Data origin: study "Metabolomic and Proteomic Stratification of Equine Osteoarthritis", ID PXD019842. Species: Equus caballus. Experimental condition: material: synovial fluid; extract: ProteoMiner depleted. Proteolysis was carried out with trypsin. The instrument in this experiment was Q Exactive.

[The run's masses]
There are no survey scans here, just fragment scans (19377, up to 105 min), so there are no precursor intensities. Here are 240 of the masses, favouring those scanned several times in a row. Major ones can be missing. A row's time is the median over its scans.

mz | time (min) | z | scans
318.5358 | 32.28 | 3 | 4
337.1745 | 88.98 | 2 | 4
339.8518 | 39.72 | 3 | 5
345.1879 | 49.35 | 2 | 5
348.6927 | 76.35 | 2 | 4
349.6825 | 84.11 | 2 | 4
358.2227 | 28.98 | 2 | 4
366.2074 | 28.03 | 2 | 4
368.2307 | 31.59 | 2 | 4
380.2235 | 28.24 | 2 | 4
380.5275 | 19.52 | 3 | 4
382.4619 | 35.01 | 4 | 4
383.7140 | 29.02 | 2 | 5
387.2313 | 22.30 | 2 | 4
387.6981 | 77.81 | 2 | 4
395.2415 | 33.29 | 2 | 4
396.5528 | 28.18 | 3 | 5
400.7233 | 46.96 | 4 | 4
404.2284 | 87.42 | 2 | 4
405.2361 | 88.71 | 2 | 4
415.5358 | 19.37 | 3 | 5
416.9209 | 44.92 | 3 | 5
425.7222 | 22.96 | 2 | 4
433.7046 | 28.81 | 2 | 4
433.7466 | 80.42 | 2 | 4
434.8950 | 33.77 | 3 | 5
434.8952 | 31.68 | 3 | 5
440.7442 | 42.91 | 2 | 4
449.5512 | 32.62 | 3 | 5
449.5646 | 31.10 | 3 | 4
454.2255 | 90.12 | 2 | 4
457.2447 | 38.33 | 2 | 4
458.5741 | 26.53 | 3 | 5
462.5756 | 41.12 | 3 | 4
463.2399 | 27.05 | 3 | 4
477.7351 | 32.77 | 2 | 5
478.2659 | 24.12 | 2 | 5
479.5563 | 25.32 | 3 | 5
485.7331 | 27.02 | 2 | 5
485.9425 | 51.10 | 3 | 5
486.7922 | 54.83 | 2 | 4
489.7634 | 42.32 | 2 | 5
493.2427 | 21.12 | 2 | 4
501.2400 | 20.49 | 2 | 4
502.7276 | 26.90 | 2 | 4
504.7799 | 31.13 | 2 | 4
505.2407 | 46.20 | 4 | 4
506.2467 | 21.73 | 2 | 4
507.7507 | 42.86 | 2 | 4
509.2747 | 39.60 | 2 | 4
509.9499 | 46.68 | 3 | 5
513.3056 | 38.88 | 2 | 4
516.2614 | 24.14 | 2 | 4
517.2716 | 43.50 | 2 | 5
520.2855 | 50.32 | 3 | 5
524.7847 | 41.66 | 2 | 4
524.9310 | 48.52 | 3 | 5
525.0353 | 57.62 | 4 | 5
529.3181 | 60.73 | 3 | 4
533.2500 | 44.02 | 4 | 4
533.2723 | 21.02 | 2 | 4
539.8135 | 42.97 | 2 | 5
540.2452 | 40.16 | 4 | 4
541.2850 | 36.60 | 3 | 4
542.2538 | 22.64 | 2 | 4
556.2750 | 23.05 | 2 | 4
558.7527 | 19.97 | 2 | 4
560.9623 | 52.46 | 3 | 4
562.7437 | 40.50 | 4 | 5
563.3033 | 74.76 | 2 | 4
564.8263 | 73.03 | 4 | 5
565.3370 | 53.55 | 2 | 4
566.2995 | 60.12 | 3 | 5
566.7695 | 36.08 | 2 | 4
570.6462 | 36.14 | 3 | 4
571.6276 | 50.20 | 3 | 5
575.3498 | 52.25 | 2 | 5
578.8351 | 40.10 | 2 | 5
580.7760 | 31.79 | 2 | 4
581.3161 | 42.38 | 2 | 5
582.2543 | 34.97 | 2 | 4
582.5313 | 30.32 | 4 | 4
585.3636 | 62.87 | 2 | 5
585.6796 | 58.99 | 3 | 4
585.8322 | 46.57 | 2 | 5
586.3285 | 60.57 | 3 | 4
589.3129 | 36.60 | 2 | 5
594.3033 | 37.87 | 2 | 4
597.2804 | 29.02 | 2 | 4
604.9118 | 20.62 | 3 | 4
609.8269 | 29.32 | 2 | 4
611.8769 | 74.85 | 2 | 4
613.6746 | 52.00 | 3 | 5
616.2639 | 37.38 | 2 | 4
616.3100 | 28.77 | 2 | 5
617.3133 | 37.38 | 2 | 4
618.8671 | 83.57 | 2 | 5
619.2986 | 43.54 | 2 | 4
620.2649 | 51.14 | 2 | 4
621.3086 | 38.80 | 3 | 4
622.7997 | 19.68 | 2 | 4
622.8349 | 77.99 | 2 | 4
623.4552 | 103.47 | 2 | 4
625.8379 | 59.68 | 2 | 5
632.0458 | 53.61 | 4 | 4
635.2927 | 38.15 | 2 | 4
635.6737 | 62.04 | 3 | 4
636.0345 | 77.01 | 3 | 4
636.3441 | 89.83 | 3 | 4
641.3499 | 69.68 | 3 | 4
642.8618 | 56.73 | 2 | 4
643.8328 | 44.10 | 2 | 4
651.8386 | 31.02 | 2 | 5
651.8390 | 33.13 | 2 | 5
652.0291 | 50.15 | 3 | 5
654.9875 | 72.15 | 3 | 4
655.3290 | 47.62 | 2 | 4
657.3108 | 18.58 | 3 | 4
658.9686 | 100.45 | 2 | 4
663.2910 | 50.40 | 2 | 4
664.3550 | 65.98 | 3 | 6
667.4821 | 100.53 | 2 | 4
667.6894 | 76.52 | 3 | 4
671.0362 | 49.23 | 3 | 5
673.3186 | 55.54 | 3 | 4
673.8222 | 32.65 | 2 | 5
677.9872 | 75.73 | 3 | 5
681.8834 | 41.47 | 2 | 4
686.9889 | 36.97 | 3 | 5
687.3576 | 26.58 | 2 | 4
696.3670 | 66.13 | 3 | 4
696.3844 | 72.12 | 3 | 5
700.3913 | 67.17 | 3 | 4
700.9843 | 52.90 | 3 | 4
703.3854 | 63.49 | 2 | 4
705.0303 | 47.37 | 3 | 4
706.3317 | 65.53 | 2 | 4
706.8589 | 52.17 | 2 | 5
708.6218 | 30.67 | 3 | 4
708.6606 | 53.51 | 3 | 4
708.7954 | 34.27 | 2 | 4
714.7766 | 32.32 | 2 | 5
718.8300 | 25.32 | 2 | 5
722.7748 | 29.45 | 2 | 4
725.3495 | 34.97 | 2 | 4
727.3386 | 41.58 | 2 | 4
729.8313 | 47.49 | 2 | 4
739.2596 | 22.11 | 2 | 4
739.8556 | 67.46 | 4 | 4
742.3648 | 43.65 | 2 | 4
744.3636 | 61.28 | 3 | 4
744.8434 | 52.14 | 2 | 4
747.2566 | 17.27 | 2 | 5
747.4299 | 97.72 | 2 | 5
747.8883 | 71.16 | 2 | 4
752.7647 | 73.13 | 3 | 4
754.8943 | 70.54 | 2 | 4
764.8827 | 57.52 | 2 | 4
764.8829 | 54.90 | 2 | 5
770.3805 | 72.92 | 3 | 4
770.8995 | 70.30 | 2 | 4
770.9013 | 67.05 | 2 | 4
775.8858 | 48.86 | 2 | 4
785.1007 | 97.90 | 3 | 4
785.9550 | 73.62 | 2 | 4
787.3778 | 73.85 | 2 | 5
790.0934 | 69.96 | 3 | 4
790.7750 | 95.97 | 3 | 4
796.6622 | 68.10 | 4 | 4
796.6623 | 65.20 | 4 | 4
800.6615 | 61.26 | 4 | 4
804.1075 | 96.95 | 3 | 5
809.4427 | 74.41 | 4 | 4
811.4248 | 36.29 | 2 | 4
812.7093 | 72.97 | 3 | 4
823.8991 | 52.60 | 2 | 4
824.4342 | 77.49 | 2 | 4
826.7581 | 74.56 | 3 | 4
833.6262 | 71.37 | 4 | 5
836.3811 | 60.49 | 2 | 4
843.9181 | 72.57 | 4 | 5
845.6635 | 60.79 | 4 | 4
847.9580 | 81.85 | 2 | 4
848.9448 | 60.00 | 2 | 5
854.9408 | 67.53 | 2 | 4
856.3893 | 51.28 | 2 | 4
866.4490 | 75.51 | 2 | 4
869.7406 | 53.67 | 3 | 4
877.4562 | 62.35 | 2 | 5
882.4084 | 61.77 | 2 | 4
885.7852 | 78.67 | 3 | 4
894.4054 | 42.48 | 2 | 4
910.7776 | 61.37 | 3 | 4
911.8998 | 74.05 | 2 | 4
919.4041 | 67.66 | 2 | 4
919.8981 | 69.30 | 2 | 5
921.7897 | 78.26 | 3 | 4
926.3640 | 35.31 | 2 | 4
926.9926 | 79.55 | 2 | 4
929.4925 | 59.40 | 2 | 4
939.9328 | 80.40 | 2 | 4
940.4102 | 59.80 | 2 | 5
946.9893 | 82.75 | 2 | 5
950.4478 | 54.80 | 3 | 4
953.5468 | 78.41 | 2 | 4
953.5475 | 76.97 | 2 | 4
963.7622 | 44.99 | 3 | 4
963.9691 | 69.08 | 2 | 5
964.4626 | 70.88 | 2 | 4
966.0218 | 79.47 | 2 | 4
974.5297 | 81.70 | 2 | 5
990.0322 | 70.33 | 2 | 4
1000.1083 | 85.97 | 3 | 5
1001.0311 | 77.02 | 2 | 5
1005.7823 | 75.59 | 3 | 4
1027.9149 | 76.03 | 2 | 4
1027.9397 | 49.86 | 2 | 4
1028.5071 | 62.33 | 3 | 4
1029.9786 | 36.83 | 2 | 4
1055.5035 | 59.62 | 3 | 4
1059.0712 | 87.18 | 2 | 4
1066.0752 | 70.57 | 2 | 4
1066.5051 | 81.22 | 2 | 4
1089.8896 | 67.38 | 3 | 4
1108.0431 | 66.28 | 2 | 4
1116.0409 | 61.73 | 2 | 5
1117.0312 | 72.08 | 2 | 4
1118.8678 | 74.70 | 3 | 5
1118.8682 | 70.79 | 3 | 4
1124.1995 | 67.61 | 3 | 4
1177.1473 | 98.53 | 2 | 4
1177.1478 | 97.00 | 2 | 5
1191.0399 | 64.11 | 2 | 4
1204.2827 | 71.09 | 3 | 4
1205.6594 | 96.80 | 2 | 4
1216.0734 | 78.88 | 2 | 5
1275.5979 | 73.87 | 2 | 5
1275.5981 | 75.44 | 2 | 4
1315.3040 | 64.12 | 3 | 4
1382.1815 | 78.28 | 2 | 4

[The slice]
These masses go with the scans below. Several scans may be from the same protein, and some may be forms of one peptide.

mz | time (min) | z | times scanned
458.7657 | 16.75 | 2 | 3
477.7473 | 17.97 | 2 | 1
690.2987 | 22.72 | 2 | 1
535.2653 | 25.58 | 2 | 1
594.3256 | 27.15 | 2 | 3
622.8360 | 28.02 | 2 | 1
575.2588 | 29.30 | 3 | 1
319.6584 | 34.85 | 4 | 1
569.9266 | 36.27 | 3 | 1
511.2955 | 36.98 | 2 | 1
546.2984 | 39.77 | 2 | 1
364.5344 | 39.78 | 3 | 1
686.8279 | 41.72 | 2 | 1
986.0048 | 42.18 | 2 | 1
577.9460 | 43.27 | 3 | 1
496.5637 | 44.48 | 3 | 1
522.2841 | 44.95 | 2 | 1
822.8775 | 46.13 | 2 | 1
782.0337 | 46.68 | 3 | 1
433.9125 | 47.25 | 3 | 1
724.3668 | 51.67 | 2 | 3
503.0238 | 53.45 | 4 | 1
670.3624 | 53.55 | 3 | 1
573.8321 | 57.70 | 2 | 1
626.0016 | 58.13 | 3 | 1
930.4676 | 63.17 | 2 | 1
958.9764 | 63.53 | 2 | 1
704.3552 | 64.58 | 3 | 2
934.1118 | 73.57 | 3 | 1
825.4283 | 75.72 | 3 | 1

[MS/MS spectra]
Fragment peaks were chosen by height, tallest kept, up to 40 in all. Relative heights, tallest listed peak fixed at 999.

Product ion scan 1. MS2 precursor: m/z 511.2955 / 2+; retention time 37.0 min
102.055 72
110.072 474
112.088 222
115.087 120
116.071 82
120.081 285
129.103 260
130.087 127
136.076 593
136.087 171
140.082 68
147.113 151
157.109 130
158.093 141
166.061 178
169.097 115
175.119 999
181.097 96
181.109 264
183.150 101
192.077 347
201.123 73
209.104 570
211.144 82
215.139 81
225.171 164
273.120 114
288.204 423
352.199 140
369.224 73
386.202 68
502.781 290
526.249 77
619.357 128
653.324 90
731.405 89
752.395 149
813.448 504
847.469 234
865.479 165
Matched peaks: Imm-R-NH3 at 112.088 | Imm-Y at 136.076 | y1-H2O at 157.109 | y1-NH3 at 158.093 | y1 at 175.119 | y2-NH3 at 273.120 | y3-NH3 at 386.202 | precursor-NH3++ at 502.781 | b5 at 619.357 | y5 at 653.324 | y6 at 752.395 | b7 at 847.469 | y7 at 865.479
Suggested sequence: RLVSYLDR (secure)
Protein: Prosaposin (PSAP, F6YQM5)

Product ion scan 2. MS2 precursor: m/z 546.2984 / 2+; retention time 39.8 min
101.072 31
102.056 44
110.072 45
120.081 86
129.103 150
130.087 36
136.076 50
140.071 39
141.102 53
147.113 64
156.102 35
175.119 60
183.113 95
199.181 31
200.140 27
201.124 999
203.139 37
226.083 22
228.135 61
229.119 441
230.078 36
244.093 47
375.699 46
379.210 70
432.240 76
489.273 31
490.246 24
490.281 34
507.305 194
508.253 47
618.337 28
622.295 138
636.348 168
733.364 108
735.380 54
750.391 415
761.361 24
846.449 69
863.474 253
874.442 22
Matched peaks: Imm-E at 102.056 | Imm-F at 120.081 | y1-H2O at 129.103 | y1-NH3 at 130.087 | y1 at 147.113 | internal LN-CO at 200.140 | a2 at 201.124 | internal NE-H2O at 226.083 | internal LN at 228.135 | b2 at 229.119 | internal NE at 244.093 | y6++ at 375.699 | y7++ at 432.240 | y4-NH3 at 490.281 | y4 at 507.305 | y5-H2O at 618.337 | y5 at 636.348 | y6-NH3 at 733.364 | y6 at 750.391 | y7-NH3 at 846.449 | y7 at 863.474
Suggested sequence: DLLNEGFRK (secure)
Protein: Guanylate-binding protein 6-like protein (K9K3I0)

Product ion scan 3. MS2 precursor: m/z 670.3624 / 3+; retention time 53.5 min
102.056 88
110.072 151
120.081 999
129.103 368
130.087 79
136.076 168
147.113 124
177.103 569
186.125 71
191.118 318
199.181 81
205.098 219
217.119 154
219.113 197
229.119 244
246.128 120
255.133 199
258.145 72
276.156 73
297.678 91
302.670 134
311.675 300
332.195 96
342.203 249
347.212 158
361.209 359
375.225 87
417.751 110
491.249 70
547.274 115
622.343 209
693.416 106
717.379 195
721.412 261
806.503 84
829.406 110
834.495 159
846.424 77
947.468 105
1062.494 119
Matched peaks: Imm-E at 102.056 | Imm-H at 110.072 | y1-H2O at 129.103 | y1-NH3 at 130.087 | y1 at 147.113 | internal LD at 229.119 | b4-H2O++ at 246.128 | b4++ at 255.133 | y2-H2O at 258.145 | y2 at 276.156 | b5-H2O++ at 302.670 | b5++ at 311.675 | internal LLD at 342.203 | b6++ at 361.209 | y3 at 375.225 | b7++ at 417.751 | b4-H2O at 491.249 | y5 at 547.274 | b5 at 622.343 | a6 at 693.416 | y7 at 717.379 | b6 at 721.412 | a7 at 806.503 | b7 at 834.495 | y8 at 846.424 | y9 at 947.468 | y10 at 1062.494
Suggested sequence: RNHTLVLLDTEGLGDVEK (secure)
Protein: Guanylate-binding protein 6-like protein (K9K3I0)

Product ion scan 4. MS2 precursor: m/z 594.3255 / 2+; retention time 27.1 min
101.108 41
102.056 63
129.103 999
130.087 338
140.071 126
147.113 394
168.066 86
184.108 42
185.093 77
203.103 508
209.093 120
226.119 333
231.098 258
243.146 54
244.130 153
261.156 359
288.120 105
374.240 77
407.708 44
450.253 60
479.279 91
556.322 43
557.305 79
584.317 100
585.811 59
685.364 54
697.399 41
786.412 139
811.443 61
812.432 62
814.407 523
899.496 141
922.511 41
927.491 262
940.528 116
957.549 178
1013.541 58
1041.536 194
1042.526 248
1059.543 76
Matched peaks: a1 at 101.108 | Imm-E at 102.056 | y1-H2O at 129.103 | y1-NH3 at 130.087 | y1 at 147.113 | b2-H2O at 226.119 | y2-H2O at 243.146 | b2 at 244.130 | y2 at 261.156 | y3 at 374.240 | b7++ at 407.708 | precursor-NH3++ at 585.811 | a7 at 786.412 | b7 at 814.407 | a8 at 899.496 | b8 at 927.491 | a9 at 1013.541 | b9 at 1041.536 | y9-NH3 at 1042.526 | y9 at 1059.543
Suggested sequence: KDNKQEAINK (secure)
Protein: Beta-defensin (A0A3Q2HBB8)

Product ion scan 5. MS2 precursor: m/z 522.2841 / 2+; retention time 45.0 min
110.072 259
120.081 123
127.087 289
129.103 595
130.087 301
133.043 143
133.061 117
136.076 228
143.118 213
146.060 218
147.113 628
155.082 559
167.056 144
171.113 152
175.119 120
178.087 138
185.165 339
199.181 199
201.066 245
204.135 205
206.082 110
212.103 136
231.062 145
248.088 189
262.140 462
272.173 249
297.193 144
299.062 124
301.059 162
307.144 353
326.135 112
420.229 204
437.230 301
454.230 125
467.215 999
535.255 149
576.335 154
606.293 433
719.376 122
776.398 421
Matched peaks: y1-H2O at 129.103 | y1-NH3 at 130.087 | Imm-C(cam) at 133.043 | a2 at 143.118 | y1 at 147.113 | b2 at 171.113 | internal GPG at 212.103 | y2 at 307.144 | y3 at 420.229 | y8++ at 437.230 | internal PGIAD at 454.230 | y4 at 535.255 | y5 at 606.293 | y6 at 719.376 | y7 at 776.398
Suggested sequence: LGPGIADLC(cam)K (secure)
Protein: Prosaposin (PSAP, F6YQM5)

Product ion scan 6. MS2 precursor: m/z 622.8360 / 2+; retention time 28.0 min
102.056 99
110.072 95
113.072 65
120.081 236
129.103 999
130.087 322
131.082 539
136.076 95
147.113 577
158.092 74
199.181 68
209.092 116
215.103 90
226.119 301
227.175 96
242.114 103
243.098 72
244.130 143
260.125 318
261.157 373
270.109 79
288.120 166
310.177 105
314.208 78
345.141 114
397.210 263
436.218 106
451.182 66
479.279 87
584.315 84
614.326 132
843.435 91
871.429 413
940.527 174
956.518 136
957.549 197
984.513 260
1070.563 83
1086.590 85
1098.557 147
Against scan 4, this peptide measures about 57.02 Da heavier. Shared peaks include that scan's b2, y1 and y2. Shifted by that mass, divided by the ion's charge: that scan's b7 to 871.429, b7++ to 436.218, b8 to 984.513, b9 to 1098.557.
Matched peaks: y1-H2O at 129.103 | y1-NH3 at 130.087 | y1 at 147.113 | b2-H2O at 226.119 | b2 at 244.130 | y2 at 261.157 | b7++ at 436.218 | b5 at 614.326 | a7 at 843.435 | b7 at 871.429 | a8 at 956.518 | b8 at 984.513 | a9 at 1070.563 | b9 at 1098.557
Suggested sequence: KDNKQE(cam)AINK (favoured)
Protein: Beta-defensin (A0A3Q2HBB8), if the peptide is right

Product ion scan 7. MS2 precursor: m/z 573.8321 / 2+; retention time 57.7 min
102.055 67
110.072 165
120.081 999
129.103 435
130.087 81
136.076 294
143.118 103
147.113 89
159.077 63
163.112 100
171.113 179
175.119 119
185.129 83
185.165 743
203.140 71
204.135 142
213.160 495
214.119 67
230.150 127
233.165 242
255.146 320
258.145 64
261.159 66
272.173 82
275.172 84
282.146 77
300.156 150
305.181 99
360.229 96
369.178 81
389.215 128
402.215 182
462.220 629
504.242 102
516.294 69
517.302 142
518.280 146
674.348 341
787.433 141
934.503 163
Matched peaks: Imm-F at 120.081 | y1-H2O at 129.103 | y1-NH3 at 130.087 | internal LG-CO at 143.118 | y1 at 147.113 | internal LG at 171.113 | a2 at 185.165 | y2 at 204.135 | b2 at 213.160 | internal FL-CO at 233.165 | y3-NH3 at 258.145 | internal FL at 261.159 | y3 at 275.172 | b3 at 360.229 | y4 at 389.215 | y5 at 504.242 | y7 at 674.348 | y8 at 787.433 | y9 at 934.503
Suggested sequence: LVFLGLDNAGK (secure)
Protein: small monomeric GTPase (SAR1A, F7BD89)

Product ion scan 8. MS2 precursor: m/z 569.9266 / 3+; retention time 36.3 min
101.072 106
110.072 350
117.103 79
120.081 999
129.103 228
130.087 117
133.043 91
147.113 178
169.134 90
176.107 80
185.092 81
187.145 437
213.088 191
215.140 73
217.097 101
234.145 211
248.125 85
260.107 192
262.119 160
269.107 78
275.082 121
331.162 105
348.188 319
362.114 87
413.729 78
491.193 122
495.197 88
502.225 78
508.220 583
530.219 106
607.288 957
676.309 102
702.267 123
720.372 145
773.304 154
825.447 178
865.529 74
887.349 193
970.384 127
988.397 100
Matched peaks: Imm-H at 110.072 | Imm-F at 120.081 | y1-H2O at 129.103 | y1-NH3 at 130.087 | Imm-C(cam) at 133.043 | y1 at 147.113 | internal TI-CO at 187.145 | internal TI at 215.140 | y2 at 234.145 | internal VC(cam) at 260.107 | b2 at 262.119 | internal MH at 269.107 | internal C(cam)N at 275.082 | y3-NH3 at 331.162 | y3 at 348.188 | internal C(cam)NS at 362.114 | y4-NH3 at 491.193 | a4 at 502.225 | y4 at 508.220 | b4 at 530.219 | y5 at 607.288 | b6 at 702.267 | y6 at 720.372 | b7 at 773.304 | b8 at 887.349 | b9-H2O at 970.384 | b9 at 988.397
Suggested sequence: FNMHGDANTIVC(cam)NSK (secure)
Protein: Galectin (A0A9L0RP68)

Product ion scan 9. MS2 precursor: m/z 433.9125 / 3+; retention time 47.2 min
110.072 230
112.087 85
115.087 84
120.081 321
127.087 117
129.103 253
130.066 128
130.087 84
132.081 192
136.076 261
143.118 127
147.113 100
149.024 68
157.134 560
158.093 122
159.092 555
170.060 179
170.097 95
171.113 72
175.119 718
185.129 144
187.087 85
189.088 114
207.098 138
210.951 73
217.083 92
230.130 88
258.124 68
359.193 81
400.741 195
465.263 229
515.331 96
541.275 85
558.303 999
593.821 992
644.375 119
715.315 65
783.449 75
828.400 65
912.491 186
Matched peaks: Imm-R-NH3 at 112.087 | a2 at 157.134 | y1-NH3 at 158.093 | Imm-W at 159.092 | y1 at 175.119 | b2 at 185.129 | internal AW-CO at 230.130 | internal AW at 258.124 | y6++ at 400.741 | y7++ at 465.263 | y4 at 515.331 | y8++ at 558.303 | y9++ at 593.821 | y5 at 644.375 | y6-NH3 at 783.449 | y7-NH3 at 912.491
Suggested sequence: LAWERENLLR (secure)
Protein: Guanylate-binding protein 6-like protein (K9K3I0)

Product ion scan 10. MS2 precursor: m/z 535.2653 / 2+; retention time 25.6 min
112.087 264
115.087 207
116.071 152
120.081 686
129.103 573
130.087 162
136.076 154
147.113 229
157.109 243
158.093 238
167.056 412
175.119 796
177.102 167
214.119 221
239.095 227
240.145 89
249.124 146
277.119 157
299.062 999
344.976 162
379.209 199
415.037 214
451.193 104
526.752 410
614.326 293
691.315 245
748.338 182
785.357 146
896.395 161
Matched peaks: Imm-R-NH3 at 112.087 | Imm-F at 120.081 | Imm-Y at 136.076 | y1-H2O at 157.109 | y1-NH3 at 158.093 | y1 at 175.119 | y3 at 379.209 | precursor-NH3++ at 526.752 | b6 at 691.315 | b7 at 748.338 | y7 at 785.357 | y8-NH3 at 896.395
Suggested sequence: RQGYGEGFR (probable)
Protein: small monomeric GTPase (SAR1A, F7BD89)

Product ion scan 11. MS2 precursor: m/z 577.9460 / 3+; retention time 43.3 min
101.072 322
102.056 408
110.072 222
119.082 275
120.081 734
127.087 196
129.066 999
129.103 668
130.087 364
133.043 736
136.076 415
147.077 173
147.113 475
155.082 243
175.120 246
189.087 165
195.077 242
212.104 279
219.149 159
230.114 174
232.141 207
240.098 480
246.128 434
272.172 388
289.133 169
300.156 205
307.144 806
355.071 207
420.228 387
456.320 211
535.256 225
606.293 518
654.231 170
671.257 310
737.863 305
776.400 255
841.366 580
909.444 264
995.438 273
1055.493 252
Relative to scan 5, the neutral mass is about 688.26 Da heavier. The peaks in common include that scan's y1, y2, y3, y4, y5 and y7.
Matched peaks: Imm-Q at 101.072 | a1 at 102.056 | y1-H2O at 129.103 | y1-NH3 at 130.087 | Imm-C(cam) at 133.043 | y1 at 147.113 | internal GPG at 212.104 | a2 at 230.114 | b2-H2O at 240.098 | y2-H2O at 289.133 | internal IAD at 300.156 | y2 at 307.144 | y3 at 420.228 | y4 at 535.256 | y5 at 606.293 | b5-H2O at 671.257 | y13++ at 737.863 | y7 at 776.400 | b7-H2O at 841.366 | b9-H2O at 995.438
Suggested sequence: EQC(cam)DRLGPGIADLC(cam)K (secure)
Protein: Prosaposin (PSAP, F6YQM5)

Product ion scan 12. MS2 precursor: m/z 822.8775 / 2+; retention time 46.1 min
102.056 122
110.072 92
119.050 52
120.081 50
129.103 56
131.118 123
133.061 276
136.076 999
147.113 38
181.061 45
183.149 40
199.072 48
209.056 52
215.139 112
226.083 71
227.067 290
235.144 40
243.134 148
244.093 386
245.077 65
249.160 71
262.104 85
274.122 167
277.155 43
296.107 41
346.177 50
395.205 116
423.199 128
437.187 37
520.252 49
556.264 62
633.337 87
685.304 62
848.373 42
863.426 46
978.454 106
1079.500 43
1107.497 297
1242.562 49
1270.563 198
Matched peaks: Imm-E at 102.056 | Imm-H at 110.072 | y1 at 133.061 | Imm-Y at 136.076 | internal IT at 215.139 | internal LE at 243.134 | y2-H2O at 244.093 | y2-NH3 at 245.077 | internal YL-CO at 249.160 | y2 at 262.104 | internal YL at 277.155 | a4 at 395.205 | b4 at 423.199 | b5 at 520.252 | internal PITED at 556.264 | b6 at 633.337 | internal PITEDE at 685.304 | b8 at 863.426 | b9 at 978.454 | a10 at 1079.500 | b10 at 1107.497 | a11 at 1242.562 | b11 at 1270.563
Suggested sequence: LDGHPITEDEYLEN (secure)
Protein: Guanylate-binding protein 6-like protein (K9K3I0)

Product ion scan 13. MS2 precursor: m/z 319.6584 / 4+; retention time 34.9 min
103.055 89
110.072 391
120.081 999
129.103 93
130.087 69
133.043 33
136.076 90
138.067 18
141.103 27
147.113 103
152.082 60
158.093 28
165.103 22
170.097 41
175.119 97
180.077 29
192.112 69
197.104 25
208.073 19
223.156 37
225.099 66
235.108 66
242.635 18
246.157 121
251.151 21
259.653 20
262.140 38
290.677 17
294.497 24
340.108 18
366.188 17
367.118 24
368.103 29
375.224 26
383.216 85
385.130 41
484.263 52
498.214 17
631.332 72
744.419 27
Matched peaks: Imm-H at 110.072 | Imm-F at 120.081 | Imm-C(cam) at 133.043 | y1-NH3 at 158.093 | y1 at 175.119 | y3++ at 192.112 | internal SH-CO at 197.104 | internal HI-CO at 223.156 | internal SH at 225.099 | y4++ at 242.635 | y2 at 246.157 | internal HI at 251.151 | y7+++ at 294.497 | y3-NH3 at 366.188 | internal C(cam)SH-H2O at 367.118 | y3 at 383.216 | internal C(cam)SH at 385.130 | y4 at 484.263 | internal C(cam)SHI at 498.214 | y5 at 631.332 | y6 at 744.419
Suggested sequence: FC(cam)SHIFTHAR (secure)
Protein: Guanylate-binding protein 6-like protein (K9K3I0)

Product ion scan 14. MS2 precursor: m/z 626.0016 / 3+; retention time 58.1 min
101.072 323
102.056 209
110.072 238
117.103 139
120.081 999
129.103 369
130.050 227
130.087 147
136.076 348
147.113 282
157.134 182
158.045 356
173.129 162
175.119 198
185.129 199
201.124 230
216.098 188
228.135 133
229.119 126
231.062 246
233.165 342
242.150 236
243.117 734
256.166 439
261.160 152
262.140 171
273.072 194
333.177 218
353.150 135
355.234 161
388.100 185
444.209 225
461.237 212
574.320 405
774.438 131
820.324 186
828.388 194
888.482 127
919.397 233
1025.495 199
Matched peaks: Imm-Q at 101.072 | Imm-E at 102.056 | Imm-F at 120.081 | y1-H2O at 129.103 | y1-NH3 at 130.087 | y1 at 147.113 | a2 at 233.165 | internal AAI at 256.166 | b2 at 261.160 | y2 at 262.140 | y3 at 333.177 | internal ILQ at 355.234 | y4-NH3 at 444.209 | y4 at 461.237 | y5 at 574.320 | y7 at 774.438 | y8 at 888.482
Suggested sequence: FLQSQAAIENSILQADK (secure)
Protein: Guanylate-binding protein 6-like protein (K9K3I0)

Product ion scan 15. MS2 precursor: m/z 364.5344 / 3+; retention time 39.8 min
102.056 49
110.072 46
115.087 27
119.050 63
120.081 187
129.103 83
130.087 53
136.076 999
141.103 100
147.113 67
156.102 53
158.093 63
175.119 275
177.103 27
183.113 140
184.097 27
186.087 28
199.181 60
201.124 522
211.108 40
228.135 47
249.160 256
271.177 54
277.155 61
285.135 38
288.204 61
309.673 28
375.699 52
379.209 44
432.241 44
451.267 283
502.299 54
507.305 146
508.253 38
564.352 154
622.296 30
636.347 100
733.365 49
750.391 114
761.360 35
Same neutral mass as scan 2, in a different charge state and at about the same time. The peaks in common include that scan's y1, y4, y5, y6, y6++ and y7++.
Matched peaks: Imm-E at 102.056 | Imm-F at 120.081 | y1-H2O at 129.103 | y1-NH3 at 130.087 | y1 at 147.113 | a2 at 201.124 | b2-H2O at 211.108 | y5-H2O++ at 309.673 | y6++ at 375.699 | y7++ at 432.241 | y4 at 507.305 | y5 at 636.347 | y6-NH3 at 733.365 | y6 at 750.391
Suggested sequence: DLLNEGFRK (secure)
Protein: Guanylate-binding protein 6-like protein (K9K3I0)

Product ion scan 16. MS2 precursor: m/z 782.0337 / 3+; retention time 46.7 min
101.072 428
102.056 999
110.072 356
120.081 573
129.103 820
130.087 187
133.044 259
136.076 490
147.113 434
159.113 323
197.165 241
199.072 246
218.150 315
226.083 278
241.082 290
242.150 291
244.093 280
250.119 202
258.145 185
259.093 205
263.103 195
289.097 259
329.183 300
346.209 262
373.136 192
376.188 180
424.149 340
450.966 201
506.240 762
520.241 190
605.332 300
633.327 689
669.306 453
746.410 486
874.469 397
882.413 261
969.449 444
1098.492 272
Matched peaks: Imm-Q at 101.072 | Imm-E at 102.056 | Imm-F at 120.081 | y1-H2O at 129.103 | y1-NH3 at 130.087 | Imm-C(cam) at 133.044 | Imm-Y at 136.076 | y1 at 147.113 | y2 at 218.150 | internal NE-H2O at 226.083 | internal EE-H2O at 241.082 | internal LQ at 242.150 | internal NE at 244.093 | b2 at 258.145 | internal EE at 259.093 | internal DF at 263.103 | internal C(cam)Q at 289.097 | y3-NH3 at 329.183 | y3 at 346.209 | internal NEE at 373.136 | internal DFI at 376.188 | y4 at 506.240 | b4 at 520.241 | a5 at 605.332 | b5 at 633.327 | y5 at 669.306 | b6 at 746.410 | b7 at 874.469 | y7 at 882.413 | y8 at 969.449 | y9 at 1098.492
Suggested sequence: KEDFILQNEEESVNYC(cam)QAK (secure)
Protein: Guanylate-binding protein 6-like protein (K9K3I0)

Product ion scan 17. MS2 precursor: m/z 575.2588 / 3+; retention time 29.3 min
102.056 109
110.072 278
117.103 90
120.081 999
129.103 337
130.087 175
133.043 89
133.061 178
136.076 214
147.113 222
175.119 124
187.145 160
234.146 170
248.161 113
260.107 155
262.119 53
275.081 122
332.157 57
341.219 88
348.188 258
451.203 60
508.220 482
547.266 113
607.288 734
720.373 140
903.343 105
Compared with scan 8, the neutral mass is about 16.00 Da heavier. The peaks in common include scan 8's b2, y1, y2, y3, y4, y5 and y6. Moved by the same mass: scan 8's b8 to 903.343.
Matched peaks: Imm-H at 110.072 | Imm-F at 120.081 | y1-H2O at 129.103 | y1-NH3 at 130.087 | Imm-C(cam) at 133.043 | y1 at 147.113 | y2 at 234.146 | internal VC(cam) at 260.107 | b2 at 262.119 | internal C(cam)N at 275.081 | y3 at 348.188 | y4 at 508.220 | y5 at 607.288 | y6 at 720.373 | b8 at 903.343
Suggested sequence: FNM(ox)HGDANTIVC(cam)NSK (secure)
Protein: Galectin (A0A9L0RP68)

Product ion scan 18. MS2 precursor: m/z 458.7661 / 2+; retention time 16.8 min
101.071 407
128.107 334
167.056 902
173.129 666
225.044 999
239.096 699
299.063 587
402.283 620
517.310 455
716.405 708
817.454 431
Matched peaks: Imm-Q at 101.071 | a2 at 173.129 | y3 at 402.283 | y4 at 517.310 | y6 at 716.405 | y7 at 817.454
Suggested sequence: VTAQDVRK (secure)
Protein: Moesin (MSN, A0A3Q2HM18)

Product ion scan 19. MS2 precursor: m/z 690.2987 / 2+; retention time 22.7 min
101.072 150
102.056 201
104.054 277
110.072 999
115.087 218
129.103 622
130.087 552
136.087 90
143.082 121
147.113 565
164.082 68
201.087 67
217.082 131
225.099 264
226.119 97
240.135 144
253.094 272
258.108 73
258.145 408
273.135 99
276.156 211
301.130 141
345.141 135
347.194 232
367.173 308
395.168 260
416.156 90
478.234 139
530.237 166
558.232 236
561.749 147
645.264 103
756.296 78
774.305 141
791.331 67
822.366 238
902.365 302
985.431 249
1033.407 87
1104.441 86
Matched peaks: Imm-Q at 101.072 | Imm-E at 102.056 | Imm-M at 104.054 | Imm-H at 110.072 | a2 at 115.087 | y1-H2O at 129.103 | y1-NH3 at 130.087 | b2 at 143.082 | y1 at 147.113 | internal AE at 201.087 | internal SE at 217.082 | internal DH-CO at 225.099 | internal DH at 253.094 | b3 at 258.108 | y2-H2O at 258.145 | internal HY-CO at 273.135 | y2 at 276.156 | internal HY at 301.130 | internal SEQ at 345.141 | y3 at 347.194 | a4 at 367.173 | b4 at 395.168 | internal DHY at 416.156 | y4 at 478.234 | a5 at 530.237 | b5 at 558.232 | y9++ at 561.749 | b6 at 645.264 | b7-H2O at 756.296 | b7 at 774.305 | y7 at 822.366 | b8 at 902.365 | y8 at 985.431 | b9 at 1033.407 | b10 at 1104.441
Suggested sequence: AADHYSEQMAEK (secure)
Protein: Guanylate-binding protein 6-like protein (K9K3I0)

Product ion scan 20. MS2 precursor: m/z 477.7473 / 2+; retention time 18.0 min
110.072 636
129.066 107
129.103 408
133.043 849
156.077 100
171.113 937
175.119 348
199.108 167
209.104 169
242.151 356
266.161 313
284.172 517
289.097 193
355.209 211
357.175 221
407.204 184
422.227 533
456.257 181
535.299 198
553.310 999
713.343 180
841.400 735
Matched peaks: Imm-H at 110.072 | internal GA at 129.066 | y1-H2O at 129.103 | Imm-C(cam) at 133.043 | b2 at 171.113 | internal PT at 199.108 | internal AH at 209.104 | b3 at 242.151 | y2-H2O at 266.161 | y2 at 284.172 | internal GAC(cam) at 289.097 | y3 at 355.209 | y6++ at 357.175 | internal PTAH at 407.204 | y4 at 456.257 | y5-H2O at 535.299 | y5 at 553.310 | y6 at 713.343 | y8 at 841.400
Suggested sequence: IGAC(cam)PTAHK (secure)
Protein: Prosaposin (PSAP, F6YQM5)

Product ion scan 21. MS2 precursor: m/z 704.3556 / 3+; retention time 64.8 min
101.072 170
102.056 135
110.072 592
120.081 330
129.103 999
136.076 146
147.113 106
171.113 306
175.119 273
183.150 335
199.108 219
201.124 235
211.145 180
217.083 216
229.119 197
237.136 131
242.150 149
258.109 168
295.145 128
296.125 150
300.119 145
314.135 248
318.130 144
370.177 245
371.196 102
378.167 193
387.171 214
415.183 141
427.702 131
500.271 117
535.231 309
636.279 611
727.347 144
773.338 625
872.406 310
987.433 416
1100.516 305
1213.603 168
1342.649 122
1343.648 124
Matched peaks: Imm-Q at 101.072 | Imm-E at 102.056 | Imm-H at 110.072 | internal PT-CO at 171.113 | y1 at 175.119 | a2 at 183.150 | internal PT at 199.108 | internal LD-CO at 201.124 | b2 at 211.145 | internal TD at 217.083 | internal LD at 229.119 | internal VH at 237.136 | internal LQ at 242.150 | internal QE at 258.109 | internal PTD-H2O at 296.125 | internal TDT-H2O at 300.119 | internal PTD at 314.135 | internal TDT at 318.130 | internal LQE at 371.196 | y6-H2O++ at 378.167 | y6++ at 387.171 | internal PTDT at 415.183 | y7-H2O++ at 427.702 | y4 at 535.231 | y5 at 636.279 | y12-NH3++ at 727.347 | y6 at 773.338 | y7 at 872.406 | y8 at 987.433 | y9 at 1100.516 | y10 at 1213.603 | y11 at 1342.649 | y11 isotope at 1343.648
Suggested sequence: LPTDTLQELLDVHTAC(cam)ER (secure)
Protein: Guanylate-binding protein 6-like protein (K9K3I0)

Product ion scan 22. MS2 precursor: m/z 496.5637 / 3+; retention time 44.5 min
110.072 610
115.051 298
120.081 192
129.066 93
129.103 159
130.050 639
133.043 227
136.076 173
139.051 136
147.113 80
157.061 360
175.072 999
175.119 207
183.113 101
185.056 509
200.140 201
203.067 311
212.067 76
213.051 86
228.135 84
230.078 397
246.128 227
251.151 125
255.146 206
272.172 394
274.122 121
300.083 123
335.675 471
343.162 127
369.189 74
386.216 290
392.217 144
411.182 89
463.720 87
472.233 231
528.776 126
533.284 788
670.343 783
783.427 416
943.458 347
Matched peaks: Imm-H at 110.072 | Imm-F at 120.081 | Imm-C(cam) at 133.043 | a2 at 175.072 | y1 at 175.119 | b2-H2O at 185.056 | internal NL-CO at 200.140 | b2 at 203.067 | internal NL at 228.135 | internal DN at 230.078 | internal LC(cam)-CO at 246.128 | internal LH at 251.151 | y2-NH3 at 255.146 | y2 at 272.172 | internal LC(cam) at 274.122 | b3-H2O at 300.083 | y5++ at 335.675 | internal DNL at 343.162 | y3-NH3 at 369.189 | y3 at 386.216 | y6++ at 392.217 | internal C(cam)LH at 411.182 | y7-NH3++ at 463.720 | y7++ at 472.233 | y8++ at 528.776 | y4 at 533.284 | y5 at 670.343 | y6 at 783.427 | y7 at 943.458
Suggested sequence: DSDNLC(cam)LHFNPR (secure)
Protein: Galectin (A0A9L0RP68)

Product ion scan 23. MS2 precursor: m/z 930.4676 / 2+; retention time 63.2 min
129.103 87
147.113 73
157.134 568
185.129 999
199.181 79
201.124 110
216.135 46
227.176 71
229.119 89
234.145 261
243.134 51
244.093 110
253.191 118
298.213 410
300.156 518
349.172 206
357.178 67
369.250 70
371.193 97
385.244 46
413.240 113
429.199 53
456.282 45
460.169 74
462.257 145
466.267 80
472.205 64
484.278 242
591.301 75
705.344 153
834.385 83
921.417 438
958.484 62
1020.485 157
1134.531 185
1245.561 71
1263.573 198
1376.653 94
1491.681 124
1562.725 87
Matched peaks: y1-H2O at 129.103 | y1 at 147.113 | a2 at 157.134 | b2 at 185.129 | internal LL-CO at 199.181 | internal DI-CO at 201.124 | y2-H2O at 216.135 | internal LL at 227.176 | internal DI at 229.119 | y2 at 234.145 | internal IE at 243.134 | internal EN at 244.093 | b3 at 298.213 | internal LAD at 300.156 | y3 at 349.172 | internal IEN at 357.178 | b4 at 369.250 | internal LLAD at 413.240 | internal ADIE at 429.199 | a5 at 456.282 | internal SENE at 460.169 | y4 at 462.257 | b5-H2O at 466.267 | internal DIEN at 472.205 | b5 at 484.278 | y5 at 591.301 | y6 at 705.344 | y7 at 834.385 | y8 at 921.417 | y9 at 1020.485 | y10 at 1134.531 | y11-H2O at 1245.561 | y11 at 1263.573 | y12 at 1376.653 | y13 at 1491.681 | y14 at 1562.725
Suggested sequence: ALLADIENVSENELDSK (secure)
Protein: Guanylate-binding protein 6-like protein (K9K3I0)

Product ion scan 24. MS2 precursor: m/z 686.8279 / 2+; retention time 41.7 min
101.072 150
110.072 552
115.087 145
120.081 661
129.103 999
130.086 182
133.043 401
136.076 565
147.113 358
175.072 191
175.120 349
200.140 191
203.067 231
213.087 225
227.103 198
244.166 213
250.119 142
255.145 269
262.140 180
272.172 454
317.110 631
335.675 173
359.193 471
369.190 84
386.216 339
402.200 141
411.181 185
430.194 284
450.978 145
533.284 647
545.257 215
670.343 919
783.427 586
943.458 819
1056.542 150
Against scan 22, the neutral mass is about 115.03 Da lighter. Shared peaks include that scan's y1, y2, y3, y4, y5, y5++, y6 and y7.
Matched peaks: Imm-H at 110.072 | Imm-F at 120.081 | Imm-C(cam) at 133.043 | a2 at 175.072 | y1 at 175.120 | b2 at 203.067 | y2-NH3 at 255.145 | y2 at 272.172 | b3 at 317.110 | y5++ at 335.675 | y3-NH3 at 369.190 | y3 at 386.216 | a4 at 402.200 | internal C(cam)LH at 411.181 | b4 at 430.194 | y4 at 533.284 | y5 at 670.343 | y6 at 783.427 | y7 at 943.458 | y8 at 1056.542
Suggested sequence: SDNLC(cam)LHFNPR (secure)
Protein: Galectin (A0A9L0RP68)

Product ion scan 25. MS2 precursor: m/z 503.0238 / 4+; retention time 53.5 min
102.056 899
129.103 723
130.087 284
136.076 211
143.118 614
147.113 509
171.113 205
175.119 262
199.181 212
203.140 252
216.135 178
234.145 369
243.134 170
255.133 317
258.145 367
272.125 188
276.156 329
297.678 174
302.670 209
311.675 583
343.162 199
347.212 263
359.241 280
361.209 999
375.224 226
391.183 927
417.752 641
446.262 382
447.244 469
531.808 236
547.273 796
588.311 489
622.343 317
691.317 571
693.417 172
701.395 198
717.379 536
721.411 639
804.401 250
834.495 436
The same neutral mass as scan 3, at another charge and at about the same time. The peaks in common include scan 3's b6++, b7, b7++, y1, y2, y3, y5 and y7.
Matched peaks: Imm-E at 102.056 | y1-H2O at 129.103 | y1-NH3 at 130.087 | internal GL-CO at 143.118 | y1 at 147.113 | internal GL at 171.113 | b4++ at 255.133 | y2-H2O at 258.145 | internal GDV at 272.125 | y2 at 276.156 | b5-H2O++ at 302.670 | b5++ at 311.675 | internal GLGD at 343.162 | b6++ at 361.209 | y3 at 375.224 | b3-NH3 at 391.183 | b7++ at 417.752 | b9++ at 531.808 | y5 at 547.273 | b5 at 622.343 | a6 at 693.417 | y7 at 717.379 | b6 at 721.411 | b7 at 834.495
Suggested sequence: RNHTLVLLDTEGLGDVEK (secure)
Protein: Guanylate-binding protein 6-like protein (K9K3I0)

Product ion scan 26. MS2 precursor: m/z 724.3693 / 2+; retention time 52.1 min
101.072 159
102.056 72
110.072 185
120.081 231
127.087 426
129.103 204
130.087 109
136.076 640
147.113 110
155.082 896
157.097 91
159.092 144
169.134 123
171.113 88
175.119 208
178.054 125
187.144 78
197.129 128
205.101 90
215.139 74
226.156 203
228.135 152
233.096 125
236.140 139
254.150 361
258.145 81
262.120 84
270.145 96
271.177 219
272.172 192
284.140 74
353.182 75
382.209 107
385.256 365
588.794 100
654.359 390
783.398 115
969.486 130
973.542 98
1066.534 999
Matched peaks: Imm-Q at 101.072 | Imm-E at 102.056 | a2 at 127.087 | b2 at 155.082 | Imm-W at 159.092 | internal PV-CO at 169.134 | y1 at 175.119 | internal PV at 197.129 | a3 at 226.156 | internal VQ at 228.135 | b3-H2O at 236.140 | b3 at 254.150 | y2 at 272.172 | internal PW at 284.140 | b4 at 382.209 | y3 at 385.256 | y10-H2O++ at 588.794 | y6 at 654.359 | y7 at 783.398 | y8 at 969.486 | y9 at 1066.534
Suggested sequence: GPVQPWEGPDLPR (probable)
Protein: 2'-5'-oligoadenylate synthase 3 (OAS3, A0A3Q2HTX9)

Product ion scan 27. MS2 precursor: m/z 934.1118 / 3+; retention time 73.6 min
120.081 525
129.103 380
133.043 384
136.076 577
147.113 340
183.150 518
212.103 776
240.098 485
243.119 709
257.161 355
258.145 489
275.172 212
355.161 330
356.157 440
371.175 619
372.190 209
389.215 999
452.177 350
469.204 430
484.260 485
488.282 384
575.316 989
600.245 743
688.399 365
Matched peaks: y1-H2O at 129.103 | Imm-C(cam) at 133.043 | y1 at 147.113 | internal PN at 212.103 | b3-H2O at 240.098 | y2-H2O at 257.161 | y2-NH3 at 258.145 | y2 at 275.172 | b4 at 355.161 | internal SGPN at 356.157 | internal PIC(cam) at 371.175 | y3-NH3 at 372.190 | y3 at 389.215 | b5-NH3 at 452.177 | b5 at 469.204 | internal PIC(cam)L at 484.260 | y4 at 488.282 | y5 at 575.316 | b6 at 600.245 | y6 at 688.399
Suggested sequence: (ac)-ASGPNMMAPIC(cam)LVENNNEQLSVNQK (probable)
Protein: Guanylate-binding protein 6-like protein (K9K3I0)

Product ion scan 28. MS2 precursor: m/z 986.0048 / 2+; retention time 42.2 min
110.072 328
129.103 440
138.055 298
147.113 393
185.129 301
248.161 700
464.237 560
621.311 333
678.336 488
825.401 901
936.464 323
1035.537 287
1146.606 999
Matched peaks: Imm-H at 110.072 | y1-H2O at 129.103 | y1 at 147.113 | b2 at 185.129 | y2 at 248.161 | y4 at 464.237 | b6 at 621.311 | b7 at 678.336 | b8 at 825.401 | y9 at 936.464 | b10 at 1035.537 | y11 at 1146.606
Suggested sequence: LAGQNHGFPLGSTVQSETK (probable)
Protein: a variant or close relative of Guanylate-binding protein 6-like protein (K9K3I0)

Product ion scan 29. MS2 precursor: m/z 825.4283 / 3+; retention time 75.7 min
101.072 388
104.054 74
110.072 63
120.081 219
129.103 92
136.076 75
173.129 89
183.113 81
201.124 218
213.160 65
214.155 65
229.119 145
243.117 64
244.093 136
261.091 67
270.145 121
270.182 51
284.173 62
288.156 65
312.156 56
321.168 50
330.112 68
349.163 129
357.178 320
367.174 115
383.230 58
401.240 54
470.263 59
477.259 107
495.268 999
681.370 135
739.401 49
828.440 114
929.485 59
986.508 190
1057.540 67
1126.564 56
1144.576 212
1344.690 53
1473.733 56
Matched peaks: Imm-Q at 101.072 | Imm-M at 104.054 | Imm-H at 110.072 | Imm-F at 120.081 | y1-H2O at 129.103 | a2 at 201.124 | internal VL at 213.160 | b2 at 229.119 | internal DQ at 244.093 | internal ME at 261.091 | internal STV-H2O at 270.145 | y2 at 284.173 | internal STV at 288.156 | internal PGGH at 349.163 | b3 at 357.178 | internal LSTV at 401.240 | b4 at 470.263 | y5 at 495.268 | y7 at 681.370 | b7-H2O at 739.401 | y8 at 828.440 | y9 at 929.485 | y10 at 986.508 | y11 at 1057.540 | y12-H2O at 1126.564 | y12 at 1144.576 | y14 at 1344.690 | y15 at 1473.733
Suggested sequence: LDQLSTVLMESISAGTFSVPGGHK (secure)
Protein: Guanylate-binding protein 6-like protein (K9K3I0)

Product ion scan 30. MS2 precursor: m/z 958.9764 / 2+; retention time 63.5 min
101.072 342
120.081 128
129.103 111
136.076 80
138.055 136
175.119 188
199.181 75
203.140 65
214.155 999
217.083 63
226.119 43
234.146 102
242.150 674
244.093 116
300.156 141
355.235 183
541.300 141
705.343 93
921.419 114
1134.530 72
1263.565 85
Compared with scan 23, this peptide measures about 57.02 Da heavier. Shared peaks include that scan's y2, y6, y8, y10 and y11. Shifted by that mass: that scan's b2 to 242.150, b3 to 355.235, b5 to 541.300.
Matched peaks: a1 at 101.072 | y1-H2O at 129.103 | a2 at 214.155 | internal SE at 217.083 | y2 at 234.146 | b2 at 242.150 | internal EN at 244.093 | internal LAD at 300.156 | b3 at 355.235 | b5 at 541.300 | y6 at 705.343 | y8 at 921.419 | y10 at 1134.530 | y11 at 1263.565
Suggested sequence: (cam)-ALLADIENVSENELDSK (favoured)
Protein: Guanylate-binding protein 6-like protein (K9K3I0), if the peptide is right

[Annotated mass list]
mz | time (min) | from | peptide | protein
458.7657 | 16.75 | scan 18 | VTAQDVRK | MSN
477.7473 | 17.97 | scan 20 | IGAC(cam)PTAHK | PSAP
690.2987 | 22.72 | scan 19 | AADHYSEQMAEK | Guanylate-binding protein 6-like protein (K9K3I0)
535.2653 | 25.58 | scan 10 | RQGYGEGFR | SAR1A
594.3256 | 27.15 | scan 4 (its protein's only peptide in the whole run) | KDNKQEAINK | Beta-defensin (A0A3Q2HBB8) (rests on one peptide)
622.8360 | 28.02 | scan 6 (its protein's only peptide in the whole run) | KDNKQE(cam)AINK (uncertain) | Beta-defensin (A0A3Q2HBB8), if the peptide is right (rests on one peptide)
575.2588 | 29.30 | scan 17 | FNM(ox)HGDANTIVC(cam)NSK | Galectin (A0A9L0RP68)
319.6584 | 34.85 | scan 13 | FC(cam)SHIFTHAR | Guanylate-binding protein 6-like protein (K9K3I0)
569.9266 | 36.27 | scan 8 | FNMHGDANTIVC(cam)NSK | Galectin (A0A9L0RP68)
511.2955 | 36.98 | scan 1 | RLVSYLDR | PSAP
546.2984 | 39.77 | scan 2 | DLLNEGFRK | Guanylate-binding protein 6-like protein (K9K3I0)
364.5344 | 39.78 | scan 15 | DLLNEGFRK | Guanylate-binding protein 6-like protein (K9K3I0)
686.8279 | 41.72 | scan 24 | SDNLC(cam)LHFNPR | Galectin (A0A9L0RP68)
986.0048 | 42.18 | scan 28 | LAGQNHGFPLGSTVQSETK | a variant or close relative of Guanylate-binding protein 6-like protein (K9K3I0)
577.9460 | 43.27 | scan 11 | EQC(cam)DRLGPGIADLC(cam)K | PSAP
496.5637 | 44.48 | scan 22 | DSDNLC(cam)LHFNPR | Galectin (A0A9L0RP68)
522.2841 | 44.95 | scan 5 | LGPGIADLC(cam)K | PSAP
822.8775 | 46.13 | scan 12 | LDGHPITEDEYLEN | Guanylate-binding protein 6-like protein (K9K3I0)
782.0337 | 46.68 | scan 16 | KEDFILQNEEESVNYC(cam)QAK | Guanylate-binding protein 6-like protein (K9K3I0)
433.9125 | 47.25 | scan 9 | LAWERENLLR | Guanylate-binding protein 6-like protein (K9K3I0)
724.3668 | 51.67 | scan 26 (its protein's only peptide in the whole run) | GPVQPWEGPDLPR | OAS3 (rests on one peptide)
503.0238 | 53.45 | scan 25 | RNHTLVLLDTEGLGDVEK | Guanylate-binding protein 6-like protein (K9K3I0)
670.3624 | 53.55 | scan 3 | RNHTLVLLDTEGLGDVEK | Guanylate-binding protein 6-like protein (K9K3I0)
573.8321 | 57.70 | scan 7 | LVFLGLDNAGK | SAR1A
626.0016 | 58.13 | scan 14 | FLQSQAAIENSILQADK | Guanylate-binding protein 6-like protein (K9K3I0)
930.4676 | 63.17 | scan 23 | ALLADIENVSENELDSK | Guanylate-binding protein 6-like protein (K9K3I0)
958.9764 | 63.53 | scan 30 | (cam)-ALLADIENVSENELDSK (uncertain) | Guanylate-binding protein 6-like protein (K9K3I0), if the peptide is right
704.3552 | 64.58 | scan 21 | LPTDTLQELLDVHTAC(cam)ER | Guanylate-binding protein 6-like protein (K9K3I0)
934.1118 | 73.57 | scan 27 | (ac)-ASGPNMMAPIC(cam)LVENNNEQLSVNQK | Guanylate-binding protein 6-like protein (K9K3I0)
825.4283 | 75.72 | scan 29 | LDQLSTVLMESISAGTFSVPGGHK | Guanylate-binding protein 6-like protein (K9K3I0)

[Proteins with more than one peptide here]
- Scans 1, 5, 11 and 20: 4 peptides of Prosaposin (PSAP, F6YQM5). These scans cover residues 228-242, 413-420 and 478-486 of its 551 residues.
- Scans 2, 3, 9, 12, 13, 14, 15, 16, 19, 21, 23, 25, 27, 28 and 29: 13 peptides of Guanylate-binding protein 6-like protein (K9K3I0) or of its close relatives. Scan 30 may belong here too.
- Scans 7 and 10: 2 peptides of small monomeric GTPase (SAR1A, F7BD89). These scans cover residues 28-38 and 183-191 of its 198 residues.
- Scans 8, 17, 22 and 24: 3 peptides of Galectin (A0A9L0RP68). These scans cover residues 38-64 of its 149 residues.